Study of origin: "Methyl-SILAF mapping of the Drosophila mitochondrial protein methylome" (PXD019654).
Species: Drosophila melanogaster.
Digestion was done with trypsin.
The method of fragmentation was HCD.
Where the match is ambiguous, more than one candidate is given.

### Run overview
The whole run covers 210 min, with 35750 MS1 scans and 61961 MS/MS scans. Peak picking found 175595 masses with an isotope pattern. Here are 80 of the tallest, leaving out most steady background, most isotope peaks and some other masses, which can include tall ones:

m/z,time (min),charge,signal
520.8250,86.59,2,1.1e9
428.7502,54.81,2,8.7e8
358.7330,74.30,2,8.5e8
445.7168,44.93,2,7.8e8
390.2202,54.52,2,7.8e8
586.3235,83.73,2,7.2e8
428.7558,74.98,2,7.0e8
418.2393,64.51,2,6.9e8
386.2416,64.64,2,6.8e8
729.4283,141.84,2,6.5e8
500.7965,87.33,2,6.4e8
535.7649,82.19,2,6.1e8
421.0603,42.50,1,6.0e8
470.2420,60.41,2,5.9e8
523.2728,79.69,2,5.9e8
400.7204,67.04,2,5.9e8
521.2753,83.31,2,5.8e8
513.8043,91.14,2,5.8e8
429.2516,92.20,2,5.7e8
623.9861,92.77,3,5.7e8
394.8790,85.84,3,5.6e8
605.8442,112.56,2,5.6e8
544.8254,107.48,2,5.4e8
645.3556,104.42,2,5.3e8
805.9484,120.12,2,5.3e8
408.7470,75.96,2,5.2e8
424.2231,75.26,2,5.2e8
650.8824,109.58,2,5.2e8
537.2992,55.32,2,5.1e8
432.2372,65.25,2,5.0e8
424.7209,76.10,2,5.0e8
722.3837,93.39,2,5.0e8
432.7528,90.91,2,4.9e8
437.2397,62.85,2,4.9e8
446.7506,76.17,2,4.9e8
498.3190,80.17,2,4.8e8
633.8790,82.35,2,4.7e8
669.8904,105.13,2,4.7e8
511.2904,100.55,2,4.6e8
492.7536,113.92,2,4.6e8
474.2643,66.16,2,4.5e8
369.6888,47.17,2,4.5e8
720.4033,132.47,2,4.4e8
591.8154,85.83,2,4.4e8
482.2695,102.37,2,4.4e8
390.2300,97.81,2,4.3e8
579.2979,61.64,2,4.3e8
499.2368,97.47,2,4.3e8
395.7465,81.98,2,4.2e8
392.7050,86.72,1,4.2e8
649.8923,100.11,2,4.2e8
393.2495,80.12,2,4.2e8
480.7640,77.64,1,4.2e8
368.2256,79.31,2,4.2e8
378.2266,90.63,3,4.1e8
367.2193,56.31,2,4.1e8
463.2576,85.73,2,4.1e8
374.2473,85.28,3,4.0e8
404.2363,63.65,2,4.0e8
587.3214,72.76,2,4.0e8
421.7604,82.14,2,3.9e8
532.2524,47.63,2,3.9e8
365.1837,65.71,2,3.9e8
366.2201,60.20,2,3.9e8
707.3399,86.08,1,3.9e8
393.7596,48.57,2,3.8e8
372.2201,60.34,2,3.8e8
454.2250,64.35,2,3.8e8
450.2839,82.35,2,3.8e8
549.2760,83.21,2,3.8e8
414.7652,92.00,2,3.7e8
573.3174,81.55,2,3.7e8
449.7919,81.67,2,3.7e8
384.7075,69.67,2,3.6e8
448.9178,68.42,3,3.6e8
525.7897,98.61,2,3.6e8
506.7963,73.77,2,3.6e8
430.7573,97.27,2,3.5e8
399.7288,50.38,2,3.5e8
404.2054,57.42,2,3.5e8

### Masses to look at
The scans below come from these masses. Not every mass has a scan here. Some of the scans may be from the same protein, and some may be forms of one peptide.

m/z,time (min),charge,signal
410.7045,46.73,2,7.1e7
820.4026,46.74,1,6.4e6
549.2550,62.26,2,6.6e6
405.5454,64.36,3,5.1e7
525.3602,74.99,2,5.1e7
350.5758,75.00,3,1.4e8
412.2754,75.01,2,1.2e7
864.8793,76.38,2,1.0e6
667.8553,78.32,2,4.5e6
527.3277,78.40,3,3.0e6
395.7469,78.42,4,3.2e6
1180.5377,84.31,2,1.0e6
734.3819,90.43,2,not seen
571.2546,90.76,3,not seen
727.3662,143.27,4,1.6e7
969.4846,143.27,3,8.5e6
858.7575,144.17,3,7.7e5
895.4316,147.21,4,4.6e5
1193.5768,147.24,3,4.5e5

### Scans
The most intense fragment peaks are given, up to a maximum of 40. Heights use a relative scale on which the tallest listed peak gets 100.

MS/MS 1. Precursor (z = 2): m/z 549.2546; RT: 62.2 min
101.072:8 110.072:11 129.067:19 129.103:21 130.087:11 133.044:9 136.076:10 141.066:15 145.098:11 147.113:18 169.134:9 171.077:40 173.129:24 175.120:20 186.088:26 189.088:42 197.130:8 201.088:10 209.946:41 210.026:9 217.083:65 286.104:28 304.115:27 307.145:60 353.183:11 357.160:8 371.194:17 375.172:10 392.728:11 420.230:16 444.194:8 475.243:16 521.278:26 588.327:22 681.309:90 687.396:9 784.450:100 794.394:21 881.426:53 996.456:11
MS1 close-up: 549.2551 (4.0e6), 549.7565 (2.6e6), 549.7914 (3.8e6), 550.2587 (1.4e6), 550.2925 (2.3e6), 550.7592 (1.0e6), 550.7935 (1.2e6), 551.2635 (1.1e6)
Rank 1: TDSIC[+57.0215]TIC[+57.0215]K
Certainty: 0.99
Protein: BcDNA.GH08312 (Sap-r, Q9Y125)
Peak annotations: 147.113 is y1 | 307.145 is y2 | 420.230 is y3 | 521.278 is y4 | 681.309 is y5 | 794.394 is y6 | 881.426 is y7 | 996.456 is y8 | 217.083 is b2 | 304.115 is b3 | 129.103 is y1-H2O | 130.087 is y1-NH3 | 286.104 is b3-H2O | 189.088 is a2 | 357.160 is internal IC[+57.0215]T-H2O | 375.172 is internal IC[+57.0215]T | 133.044 is Imm-C(cam)

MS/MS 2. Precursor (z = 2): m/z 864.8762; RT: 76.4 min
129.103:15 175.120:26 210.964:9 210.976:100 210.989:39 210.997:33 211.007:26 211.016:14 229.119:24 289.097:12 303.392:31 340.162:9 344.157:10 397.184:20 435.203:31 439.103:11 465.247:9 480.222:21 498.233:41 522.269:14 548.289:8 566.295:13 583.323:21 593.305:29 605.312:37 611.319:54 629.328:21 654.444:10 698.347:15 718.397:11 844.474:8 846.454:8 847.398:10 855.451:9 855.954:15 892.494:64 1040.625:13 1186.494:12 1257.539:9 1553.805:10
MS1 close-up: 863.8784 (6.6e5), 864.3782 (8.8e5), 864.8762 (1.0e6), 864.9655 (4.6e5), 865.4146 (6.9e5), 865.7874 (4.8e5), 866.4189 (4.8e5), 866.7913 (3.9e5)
Rank 1: LDAN[+0.9840]GAC[+57.0215]C[+57.0215]M[+15.9949]IGIC[+57.0215]QK as its M+1 isotope
Certainty: 0.60
Lower-ranked matches: LDANGAC[+57.0215]C[+57.0215]M[+15.9949]IGIC[+57.0215]QK as its M+2 isotope 0.30
A deamidated peptide is hard to tell from a heavier isotope of the unmodified one.
Protein: BcDNA.GH08312 (Sap-r, Q9Y125)
Peak annotations for the first candidate: 435.203 is y3 | 548.289 is y4 | 605.312 is y5 | 718.397 is y6 | 229.119 is b2 | 129.103 is y1-H2O

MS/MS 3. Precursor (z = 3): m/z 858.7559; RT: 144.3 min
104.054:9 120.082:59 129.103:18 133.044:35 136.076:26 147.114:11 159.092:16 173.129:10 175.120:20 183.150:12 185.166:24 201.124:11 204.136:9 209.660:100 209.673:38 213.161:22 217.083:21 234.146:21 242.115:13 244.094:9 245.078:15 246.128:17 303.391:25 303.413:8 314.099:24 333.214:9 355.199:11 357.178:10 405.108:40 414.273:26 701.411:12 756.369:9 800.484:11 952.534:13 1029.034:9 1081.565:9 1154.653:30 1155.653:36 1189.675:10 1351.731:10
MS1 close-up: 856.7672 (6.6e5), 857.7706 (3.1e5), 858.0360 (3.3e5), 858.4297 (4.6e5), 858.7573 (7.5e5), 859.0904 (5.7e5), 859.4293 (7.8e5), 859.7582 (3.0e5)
Rank 1: DEC[+57.0215]LSIVDQYYHVIYETLVSK
Certainty: 0.90
Protein: BcDNA.GH08312 (Sap-r, Q9Y125)
Peak annotations: 147.114 is y1 | 234.146 is y2 | 333.214 is y3 | 952.534 is y8 | 1351.731 is y11 | 1029.034 is y17^2+ | 245.078 is b2 | 405.108 is b3 | 129.103 is y1-H2O | 217.083 is a2 | 133.044 is Imm-C(cam) | 136.076 is Imm-Y

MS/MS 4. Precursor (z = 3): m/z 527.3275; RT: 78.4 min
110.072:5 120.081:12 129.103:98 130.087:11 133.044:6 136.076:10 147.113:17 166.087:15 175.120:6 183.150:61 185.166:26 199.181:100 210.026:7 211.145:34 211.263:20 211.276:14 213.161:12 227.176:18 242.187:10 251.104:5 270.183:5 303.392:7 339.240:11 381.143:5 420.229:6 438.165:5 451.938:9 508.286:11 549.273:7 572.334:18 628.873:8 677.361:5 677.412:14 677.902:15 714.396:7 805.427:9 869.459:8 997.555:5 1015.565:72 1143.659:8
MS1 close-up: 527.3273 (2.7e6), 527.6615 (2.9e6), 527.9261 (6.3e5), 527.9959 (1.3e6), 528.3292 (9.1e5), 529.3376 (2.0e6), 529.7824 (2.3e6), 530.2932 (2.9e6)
Rank 1: LIPIKPIQKEC[+57.0215]IK
Certainty: 0.99
Protein: BcDNA.GH08312 (Sap-r, Q9Y125)
Peak annotations: 147.113 is y1 | 420.229 is y3 | 549.273 is y4 | 677.361 is y5 | 805.427 is y6 | 1015.565 is y8 | 508.286 is y8^2+ | 1143.659 is y9 | 572.334 is y9^2+ | 628.873 is y10^2+ | 451.938 is y11^3+ | 227.176 is b2 | 129.103 is y1-H2O | 130.087 is y1-NH3 | 242.187 is y2-H2O | 997.555 is y8-H2O | 199.181 is a2 | 183.150 is internal IP-CO | 211.145 is internal IP | 339.240 is internal PIK | 133.044 is Imm-C(cam)

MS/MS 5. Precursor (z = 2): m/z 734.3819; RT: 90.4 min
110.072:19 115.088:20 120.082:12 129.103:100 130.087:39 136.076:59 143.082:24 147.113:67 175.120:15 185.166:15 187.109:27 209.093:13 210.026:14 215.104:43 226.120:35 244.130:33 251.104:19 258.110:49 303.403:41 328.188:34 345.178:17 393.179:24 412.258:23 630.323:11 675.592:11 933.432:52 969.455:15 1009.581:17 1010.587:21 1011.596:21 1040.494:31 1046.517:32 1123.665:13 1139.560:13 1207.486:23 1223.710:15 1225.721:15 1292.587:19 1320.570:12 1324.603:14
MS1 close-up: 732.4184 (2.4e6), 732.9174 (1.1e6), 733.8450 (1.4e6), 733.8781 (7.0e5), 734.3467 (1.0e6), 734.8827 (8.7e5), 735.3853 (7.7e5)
Rank 1: DVLVANTTETEFK as its M+1 isotope
Certainty: 0.85
Lower-ranked matches: other 0.15
Protein: BcDNA.GH08312 (Sap-r, Q9Y125)
Peak annotations: 147.113 is y1 | 969.455 is y8 | 1040.494 is y9 | 1139.560 is y10 | 215.104 is b2 | 328.188 is b3 | 129.103 is y1-H2O | 130.087 is y1-NH3 | 187.109 is a2 | 120.082 is Imm-F

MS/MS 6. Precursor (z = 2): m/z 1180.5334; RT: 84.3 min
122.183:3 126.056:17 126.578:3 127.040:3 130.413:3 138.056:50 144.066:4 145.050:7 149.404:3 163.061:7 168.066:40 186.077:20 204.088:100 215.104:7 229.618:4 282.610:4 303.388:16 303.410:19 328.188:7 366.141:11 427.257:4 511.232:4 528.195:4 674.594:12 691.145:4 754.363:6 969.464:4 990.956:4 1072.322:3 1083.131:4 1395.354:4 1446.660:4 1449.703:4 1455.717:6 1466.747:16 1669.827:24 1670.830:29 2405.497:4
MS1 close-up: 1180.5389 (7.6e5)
Rank 1: DVLVAN[+892.3172]TTETEFK as its M+1 isotope
Certainty: 0.90
Protein: BcDNA.GH08312 (Sap-r, Q9Y125)
Peak annotations: 754.363 is y6 | 969.464 is y8 | 215.104 is b2 | 328.188 is b3 | 427.257 is b4 | 138.056 is HexNAc fragment oxonium | 144.066 is HexNAc fragment oxonium | 168.066 is HexNAc-2H2O oxonium | 186.077 is HexNAc-H2O oxonium | 204.088 is HexNAc oxonium | 366.141 is HexHexNAc oxonium | 528.195 is Hex2HexNAc oxonium | 1466.747 is Y0 | 1669.827 is Y1 | 1670.830 is Y1 iso1

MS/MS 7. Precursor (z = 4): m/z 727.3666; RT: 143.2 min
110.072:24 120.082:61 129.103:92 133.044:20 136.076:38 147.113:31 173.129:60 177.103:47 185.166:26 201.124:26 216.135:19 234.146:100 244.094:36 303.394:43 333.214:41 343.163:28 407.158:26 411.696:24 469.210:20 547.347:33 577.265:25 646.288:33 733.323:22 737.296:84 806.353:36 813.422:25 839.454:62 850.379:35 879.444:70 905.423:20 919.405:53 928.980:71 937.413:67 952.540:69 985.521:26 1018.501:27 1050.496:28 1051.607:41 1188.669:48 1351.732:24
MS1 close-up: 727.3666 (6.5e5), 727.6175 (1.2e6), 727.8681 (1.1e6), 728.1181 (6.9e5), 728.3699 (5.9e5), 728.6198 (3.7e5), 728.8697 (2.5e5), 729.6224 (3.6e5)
Against scan 3, this peptide measures about 332.19 Da heavier. Shared peaks include scan 3's y1, y2, y3, y8 and y11. Shifted by that mass: that scan's b2 to 577.265 (b5 here), b3 to 737.296 (b6 here).
Rank 1: GFKDEC[+57.0215]LSIVDQYYHVIYETLVSK
Certainty: 0.99
Protein: BcDNA.GH08312 (Sap-r, Q9Y125)
Peak annotations: 147.113 is y1 | 234.146 is y2 | 333.214 is y3 | 547.347 is y5 | 839.454 is y7 | 952.540 is y8 | 1051.607 is y9 | 1188.669 is y10 | 1351.732 is y11 | 879.444 is y14^2+ | 928.980 is y15^2+ | 985.521 is y16^2+ | 577.265 is b5 | 737.296 is b6 | 850.379 is b7 | 937.413 is b8 | 469.210 is b8^2+ | 1050.496 is b9 | 129.103 is y1-H2O | 216.135 is y2-H2O | 813.422 is y13-NH3^2+ | 919.405 is b8-H2O | 177.103 is a2 | 173.129 is internal LS-CO | 201.124 is internal LS | 244.094 is internal DQ | 343.163 is internal VDQ | 407.158 is internal DQY | 110.072 is Imm-H | 120.082 is Imm-F | 133.044 is Imm-C(cam) | 136.076 is Imm-Y

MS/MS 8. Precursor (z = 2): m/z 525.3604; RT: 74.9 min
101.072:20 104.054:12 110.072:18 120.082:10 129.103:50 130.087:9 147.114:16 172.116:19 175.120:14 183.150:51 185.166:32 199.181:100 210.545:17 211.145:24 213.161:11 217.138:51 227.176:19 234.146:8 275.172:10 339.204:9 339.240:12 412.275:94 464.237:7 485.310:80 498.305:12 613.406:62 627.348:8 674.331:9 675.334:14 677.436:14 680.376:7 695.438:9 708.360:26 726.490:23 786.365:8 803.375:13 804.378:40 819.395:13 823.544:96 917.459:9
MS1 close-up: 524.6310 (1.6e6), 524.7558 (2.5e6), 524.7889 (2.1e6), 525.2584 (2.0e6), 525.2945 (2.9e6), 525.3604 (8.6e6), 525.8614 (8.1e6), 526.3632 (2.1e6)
Against scan 4, this peptide measures about 530.25 Da lighter. Shared peaks include that scan's b2 and y1. Shifted by that mass: that scan's y6 to 275.172 (y2 here), y8 to 485.310 (y4 here), y9 to 613.406 (y5 here).
Rank 1: LIPIKPIQK
Certainty: 0.99
Protein: BcDNA.GH08312 (Sap-r, Q9Y125)
Peak annotations: 147.114 is y1 | 275.172 is y2 | 485.310 is y4 | 613.406 is y5 | 726.490 is y6 | 823.544 is y7 | 412.275 is y7^2+ | 227.176 is b2 | 129.103 is y1-H2O | 130.087 is y1-NH3 | 199.181 is a2 | 183.150 is internal IP-CO | 211.145 is internal IP | 339.204 is internal PIQ | 339.240 is internal PIK | 677.436 is internal PIKPIQ | 101.072 is Imm-Q

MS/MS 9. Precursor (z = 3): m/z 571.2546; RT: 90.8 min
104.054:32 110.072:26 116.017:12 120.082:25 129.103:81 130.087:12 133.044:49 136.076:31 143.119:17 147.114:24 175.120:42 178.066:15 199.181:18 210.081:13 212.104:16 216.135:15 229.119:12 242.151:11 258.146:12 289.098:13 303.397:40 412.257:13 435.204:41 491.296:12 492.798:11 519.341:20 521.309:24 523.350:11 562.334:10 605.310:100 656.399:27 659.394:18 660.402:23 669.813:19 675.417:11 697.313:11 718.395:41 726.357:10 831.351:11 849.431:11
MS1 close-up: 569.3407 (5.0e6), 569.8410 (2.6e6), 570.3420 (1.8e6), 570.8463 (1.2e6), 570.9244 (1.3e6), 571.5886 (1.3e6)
Rank 1: LDANGAC[+57.0215]C[+57.0215]MIGIC[+57.0215]QK as its M+1 isotope
Certainty: 0.70
Lower-ranked matches: LDAN[+0.9840]GAC[+57.0215]C[+57.0215]MIGIC[+57.0215]QK 0.15
A deamidated peptide is hard to tell from a heavier isotope of the unmodified one.
Protein: BcDNA.GH08312 (Sap-r, Q9Y125)
Peak annotations for the first candidate: 147.114 is y1 | 435.204 is y3 | 605.310 is y5 | 718.395 is y6 | 849.431 is y7 | 229.119 is b2 | 129.103 is y1-H2O | 130.087 is y1-NH3 | 258.146 is y2-NH3 | 289.098 is internal GAC[+57.0215] | 104.054 is Imm-M | 133.044 is Imm-C(cam)

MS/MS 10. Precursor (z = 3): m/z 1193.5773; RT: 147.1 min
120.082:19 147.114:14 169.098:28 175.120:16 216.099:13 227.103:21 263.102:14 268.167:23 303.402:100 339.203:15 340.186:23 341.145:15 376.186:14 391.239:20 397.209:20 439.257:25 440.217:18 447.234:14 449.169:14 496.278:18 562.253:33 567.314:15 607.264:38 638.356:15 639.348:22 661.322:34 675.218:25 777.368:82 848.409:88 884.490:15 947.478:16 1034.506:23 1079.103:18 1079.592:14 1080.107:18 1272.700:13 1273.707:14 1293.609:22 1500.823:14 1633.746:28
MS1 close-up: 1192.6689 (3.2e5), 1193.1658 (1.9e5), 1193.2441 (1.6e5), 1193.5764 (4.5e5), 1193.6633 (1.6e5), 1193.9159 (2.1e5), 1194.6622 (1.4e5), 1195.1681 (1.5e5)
Rank 1: VADDFLPELVEALASQMNPDQVC[+57.0215]SVAGLC[+57.0215]NSAR as its M+2 isotope
Certainty: 0.85
Lower-ranked matches: other 0.15
Protein: BcDNA.GH08312 (Sap-r, Q9Y125)
Peak annotations: 175.120 is y1 | 447.234 is y4 | 607.264 is y5 | 777.368 is y7 | 848.409 is y8 | 947.478 is y9 | 1034.506 is y10 | 1293.609 is y12 | 1633.746 is y15 | 661.322 is b6 | 340.186 is internal LPE | 341.145 is internal PDQ | 376.186 is internal DFL | 439.257 is internal PELV | 440.217 is internal PDQV | 449.169 is internal ADDF | 120.082 is Imm-F

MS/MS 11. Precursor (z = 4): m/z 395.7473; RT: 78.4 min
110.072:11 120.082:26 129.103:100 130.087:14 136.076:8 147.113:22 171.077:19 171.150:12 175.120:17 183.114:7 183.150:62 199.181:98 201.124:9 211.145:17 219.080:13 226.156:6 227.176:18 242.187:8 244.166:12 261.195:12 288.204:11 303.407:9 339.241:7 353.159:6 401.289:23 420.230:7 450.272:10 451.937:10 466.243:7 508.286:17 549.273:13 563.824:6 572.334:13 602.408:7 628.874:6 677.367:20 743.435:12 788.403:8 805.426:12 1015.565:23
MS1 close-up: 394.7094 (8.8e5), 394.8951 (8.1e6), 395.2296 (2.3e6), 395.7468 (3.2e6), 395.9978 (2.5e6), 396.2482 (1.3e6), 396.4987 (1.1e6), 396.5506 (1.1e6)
The same neutral mass as scan 4, at another charge and at about the same time. Recurring here: that scan's y4, y5, y6, y8, y8^2+, y9^2+, y10^2+ and y11^3+.
Rank 1: LIPIKPIQKEC[+57.0215]IK
Certainty: 0.99
Protein: BcDNA.GH08312 (Sap-r, Q9Y125)
Peak annotations: 147.113 is y1 | 420.230 is y3 | 549.273 is y4 | 677.367 is y5 | 805.426 is y6 | 1015.565 is y8 | 508.286 is y8^2+ | 572.334 is y9^2+ | 628.874 is y10^2+ | 451.937 is y11^3+ | 227.176 is b2 | 129.103 is y1-H2O | 130.087 is y1-NH3 | 242.187 is y2-H2O | 788.403 is y6-NH3 | 563.824 is y9-NH3^2+ | 199.181 is a2 | 339.241 is internal PIK

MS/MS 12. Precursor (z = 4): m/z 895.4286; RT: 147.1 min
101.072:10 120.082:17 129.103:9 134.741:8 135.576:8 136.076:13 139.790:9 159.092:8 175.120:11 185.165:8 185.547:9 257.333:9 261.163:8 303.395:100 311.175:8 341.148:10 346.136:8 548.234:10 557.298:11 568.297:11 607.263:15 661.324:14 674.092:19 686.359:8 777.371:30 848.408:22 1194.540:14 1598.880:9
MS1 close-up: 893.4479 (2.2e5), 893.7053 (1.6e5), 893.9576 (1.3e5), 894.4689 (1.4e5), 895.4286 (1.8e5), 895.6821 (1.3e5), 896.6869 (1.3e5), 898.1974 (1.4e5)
Rank 1: VADDFLPELVEALASQMNPDQVC[+57.0215]SVAGLC[+57.0215]NSAR as its M+2 isotope
Certainty: 0.40
Lower-ranked matches: VADDFLPELVEALASQMN[+0.9840]PDQVC[+57.0215]SVAGLC[+57.0215]NSAR as its M+1 isotope 0.15; other 0.45
A deamidated peptide is hard to tell from a heavier isotope of the unmodified one.
Protein: BcDNA.GH08312 (Sap-r, Q9Y125), if the peptide is right
Peak annotations for the first candidate: 175.120 is y1 | 607.263 is y5 | 777.371 is y7 | 848.408 is y8 | 1194.540 is y11 | 548.234 is b5 | 661.324 is b6 | 341.148 is internal PDQ | 568.297 is internal PELVE | 101.072 is Imm-Q | 120.082 is Imm-F

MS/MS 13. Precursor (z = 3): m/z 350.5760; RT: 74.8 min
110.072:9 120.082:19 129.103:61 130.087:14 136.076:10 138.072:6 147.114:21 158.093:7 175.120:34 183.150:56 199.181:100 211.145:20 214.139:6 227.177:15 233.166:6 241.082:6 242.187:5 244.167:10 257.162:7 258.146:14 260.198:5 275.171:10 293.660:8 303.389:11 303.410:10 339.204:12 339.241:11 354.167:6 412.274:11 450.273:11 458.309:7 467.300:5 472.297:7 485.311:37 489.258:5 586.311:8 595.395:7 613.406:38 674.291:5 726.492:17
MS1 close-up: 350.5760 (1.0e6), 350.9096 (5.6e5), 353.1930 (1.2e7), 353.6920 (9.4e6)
Same neutral mass as scan 8, in a different charge state and at about the same time. Shared peaks include scan 8's b2, y1, y2, y4, y5, y6 and y7^2+.
Rank 1: LIPIKPIQK
Certainty: 0.99
Protein: BcDNA.GH08312 (Sap-r, Q9Y125)
Peak annotations: 147.114 is y1 | 275.171 is y2 | 485.311 is y4 | 613.406 is y5 | 726.492 is y6 | 412.274 is y7^2+ | 227.177 is b2 | 129.103 is y1-H2O | 130.087 is y1-NH3 | 257.162 is y2-H2O | 258.146 is y2-NH3 | 467.300 is y4-H2O | 199.181 is a2 | 183.150 is internal IP-CO | 211.145 is internal IP | 242.187 is internal IK | 339.204 is internal PIQ | 339.241 is internal PIK

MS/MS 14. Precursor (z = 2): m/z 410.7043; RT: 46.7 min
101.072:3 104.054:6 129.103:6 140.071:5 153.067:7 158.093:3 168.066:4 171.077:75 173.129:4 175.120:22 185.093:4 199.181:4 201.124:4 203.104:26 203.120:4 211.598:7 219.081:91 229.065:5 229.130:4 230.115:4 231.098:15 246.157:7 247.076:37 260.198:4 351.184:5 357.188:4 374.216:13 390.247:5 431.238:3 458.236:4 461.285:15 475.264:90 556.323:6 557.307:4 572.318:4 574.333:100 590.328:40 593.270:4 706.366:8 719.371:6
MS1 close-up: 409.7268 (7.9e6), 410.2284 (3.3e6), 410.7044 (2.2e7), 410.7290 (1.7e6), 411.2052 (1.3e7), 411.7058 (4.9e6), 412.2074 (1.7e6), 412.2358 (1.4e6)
Rank 1: DMVTQAR
Certainty: 0.99
Protein: BcDNA.GH08312 (Sap-r, Q9Y125)
Peak annotations: 175.120 is y1 | 246.157 is y2 | 374.216 is y3 | 475.264 is y4 | 574.333 is y5 | 247.076 is b2 | 158.093 is y1-NH3 | 229.130 is y2-NH3 | 357.188 is y3-NH3 | 458.236 is y4-NH3 | 556.323 is y5-H2O | 557.307 is y5-NH3 | 229.065 is b2-H2O | 219.081 is a2 | 173.129 is internal VT-CO | 201.124 is internal VT | 230.115 is internal TQ | 101.072 is Imm-Q | 104.054 is Imm-M

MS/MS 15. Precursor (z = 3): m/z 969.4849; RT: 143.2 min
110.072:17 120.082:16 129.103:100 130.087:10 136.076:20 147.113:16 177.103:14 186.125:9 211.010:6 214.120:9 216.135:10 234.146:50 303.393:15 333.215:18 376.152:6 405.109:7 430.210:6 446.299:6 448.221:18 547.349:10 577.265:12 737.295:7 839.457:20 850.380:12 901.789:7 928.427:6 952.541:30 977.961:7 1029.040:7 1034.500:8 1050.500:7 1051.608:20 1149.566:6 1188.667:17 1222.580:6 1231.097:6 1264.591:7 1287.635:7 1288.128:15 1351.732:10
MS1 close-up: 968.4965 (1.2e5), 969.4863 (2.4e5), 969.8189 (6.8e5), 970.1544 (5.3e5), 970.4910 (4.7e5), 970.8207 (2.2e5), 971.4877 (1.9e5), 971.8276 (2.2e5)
The same neutral mass as scan 7, at another charge and at about the same time. Recurring here: that scan's y2, y3, y5, y7, y8, y9, y10 and y11.
Rank 1: GFKDEC[+57.0215]LSIVDQYYHVIYETLVSK
Certainty: 0.99
Protein: BcDNA.GH08312 (Sap-r, Q9Y125)
Peak annotations: 147.113 is y1 | 234.146 is y2 | 333.215 is y3 | 446.299 is y4 | 547.349 is y5 | 839.457 is y7 | 952.541 is y8 | 1051.608 is y9 | 1188.667 is y10 | 1351.732 is y11 | 1029.040 is y17^2+ | 448.221 is b4 | 577.265 is b5 | 737.295 is b6 | 850.380 is b7 | 1050.500 is b9 | 1149.566 is b10 | 1264.591 is b11 | 928.427 is b15^2+ | 977.961 is b16^2+ | 1034.500 is b17^2+ | 129.103 is y1-H2O | 130.087 is y1-NH3 | 216.135 is y2-H2O | 430.210 is b4-H2O | 177.103 is a2 | 405.109 is internal DEC[+57.0215] | 110.072 is Imm-H | 120.082 is Imm-F | 136.076 is Imm-Y

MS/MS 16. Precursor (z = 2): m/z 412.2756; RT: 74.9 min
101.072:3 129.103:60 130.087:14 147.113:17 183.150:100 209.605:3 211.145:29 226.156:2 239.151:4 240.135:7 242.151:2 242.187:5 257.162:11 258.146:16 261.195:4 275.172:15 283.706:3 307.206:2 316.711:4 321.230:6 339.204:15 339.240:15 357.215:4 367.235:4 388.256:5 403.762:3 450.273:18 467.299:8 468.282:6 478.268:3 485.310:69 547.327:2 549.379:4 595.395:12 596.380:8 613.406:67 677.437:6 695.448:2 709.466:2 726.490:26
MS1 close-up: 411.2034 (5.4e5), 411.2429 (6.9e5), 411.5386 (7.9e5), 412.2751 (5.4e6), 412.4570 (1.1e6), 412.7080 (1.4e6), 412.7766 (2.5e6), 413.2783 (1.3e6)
Relative to scan 13, the neutral mass is about 226.17 Da lighter. The two peak together, so the shorter may have broken off the longer in the ion source. Recurring here: that scan's y1, y2, y4, y5 and y6.
Rank 1: PIKPIQK
Certainty: 0.99
Protein: BcDNA.GH08312 (Sap-r, Q9Y125)
Peak annotations: 147.113 is y1 | 275.172 is y2 | 388.256 is y3 | 485.310 is y4 | 613.406 is y5 | 307.206 is y5^2+ | 726.490 is y6 | 211.145 is b2 | 339.240 is b3 | 549.379 is b5 | 677.437 is b6 | 129.103 is y1-H2O | 130.087 is y1-NH3 | 257.162 is y2-H2O | 258.146 is y2-NH3 | 467.299 is y4-H2O | 468.282 is y4-NH3 | 596.380 is y5-NH3 | 709.466 is y6-NH3 | 321.230 is b3-H2O | 183.150 is a2 | 403.762 is precursor-NH3^2+ | 226.156 is internal KP | 242.151 is internal IQ | 242.187 is internal IK | 339.204 is internal PIQ | 101.072 is Imm-Q

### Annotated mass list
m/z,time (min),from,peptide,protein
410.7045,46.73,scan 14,DMVTQAR,Sap-r
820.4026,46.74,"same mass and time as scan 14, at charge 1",DMVTQAR,Sap-r
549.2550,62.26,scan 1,TDSIC[+57.0215]TIC[+57.0215]K,Sap-r
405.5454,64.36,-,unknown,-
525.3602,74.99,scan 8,LIPIKPIQK,Sap-r
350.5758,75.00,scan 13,LIPIKPIQK,Sap-r
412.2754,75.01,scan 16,PIKPIQK,Sap-r
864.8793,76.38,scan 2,LDAN[+0.9840]GAC[+57.0215]C[+57.0215]M[+15.9949]IGIC[+57.0215]QK as its M+1 isotope (uncertain),Sap-r
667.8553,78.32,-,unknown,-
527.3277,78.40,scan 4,LIPIKPIQKEC[+57.0215]IK,Sap-r
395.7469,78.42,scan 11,LIPIKPIQKEC[+57.0215]IK,Sap-r
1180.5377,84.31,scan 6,DVLVAN[+892.3172]TTETEFK as its M+1 isotope,Sap-r
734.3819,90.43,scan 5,DVLVANTTETEFK as its M+1 isotope,Sap-r
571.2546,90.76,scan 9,LDANGAC[+57.0215]C[+57.0215]MIGIC[+57.0215]QK as its M+1 isotope (uncertain),Sap-r
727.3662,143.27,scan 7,GFKDEC[+57.0215]LSIVDQYYHVIYETLVSK,Sap-r
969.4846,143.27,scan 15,GFKDEC[+57.0215]LSIVDQYYHVIYETLVSK,Sap-r
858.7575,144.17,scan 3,DEC[+57.0215]LSIVDQYYHVIYETLVSK,Sap-r
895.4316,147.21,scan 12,VADDFLPELVEALASQMNPDQVC[+57.0215]SVAGLC[+57.0215]NSAR as its M+2 isotope (only a guess),"Sap-r, if the peptide is right"
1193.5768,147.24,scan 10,VADDFLPELVEALASQMNPDQVC[+57.0215]SVAGLC[+57.0215]NSAR as its M+2 isotope,Sap-r

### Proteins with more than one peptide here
- Scans 1, 2, 3, 4, 5, 6, 7, 8, 9, 10, 11, 13, 14, 15 and 16: 10 peptides of BcDNA.GH08312 (Sap-r, Q9Y125). These scans cover residues 68-83, 105-150, 299-311 and 323-361 of its 953 residues. Scan 12 may belong here too.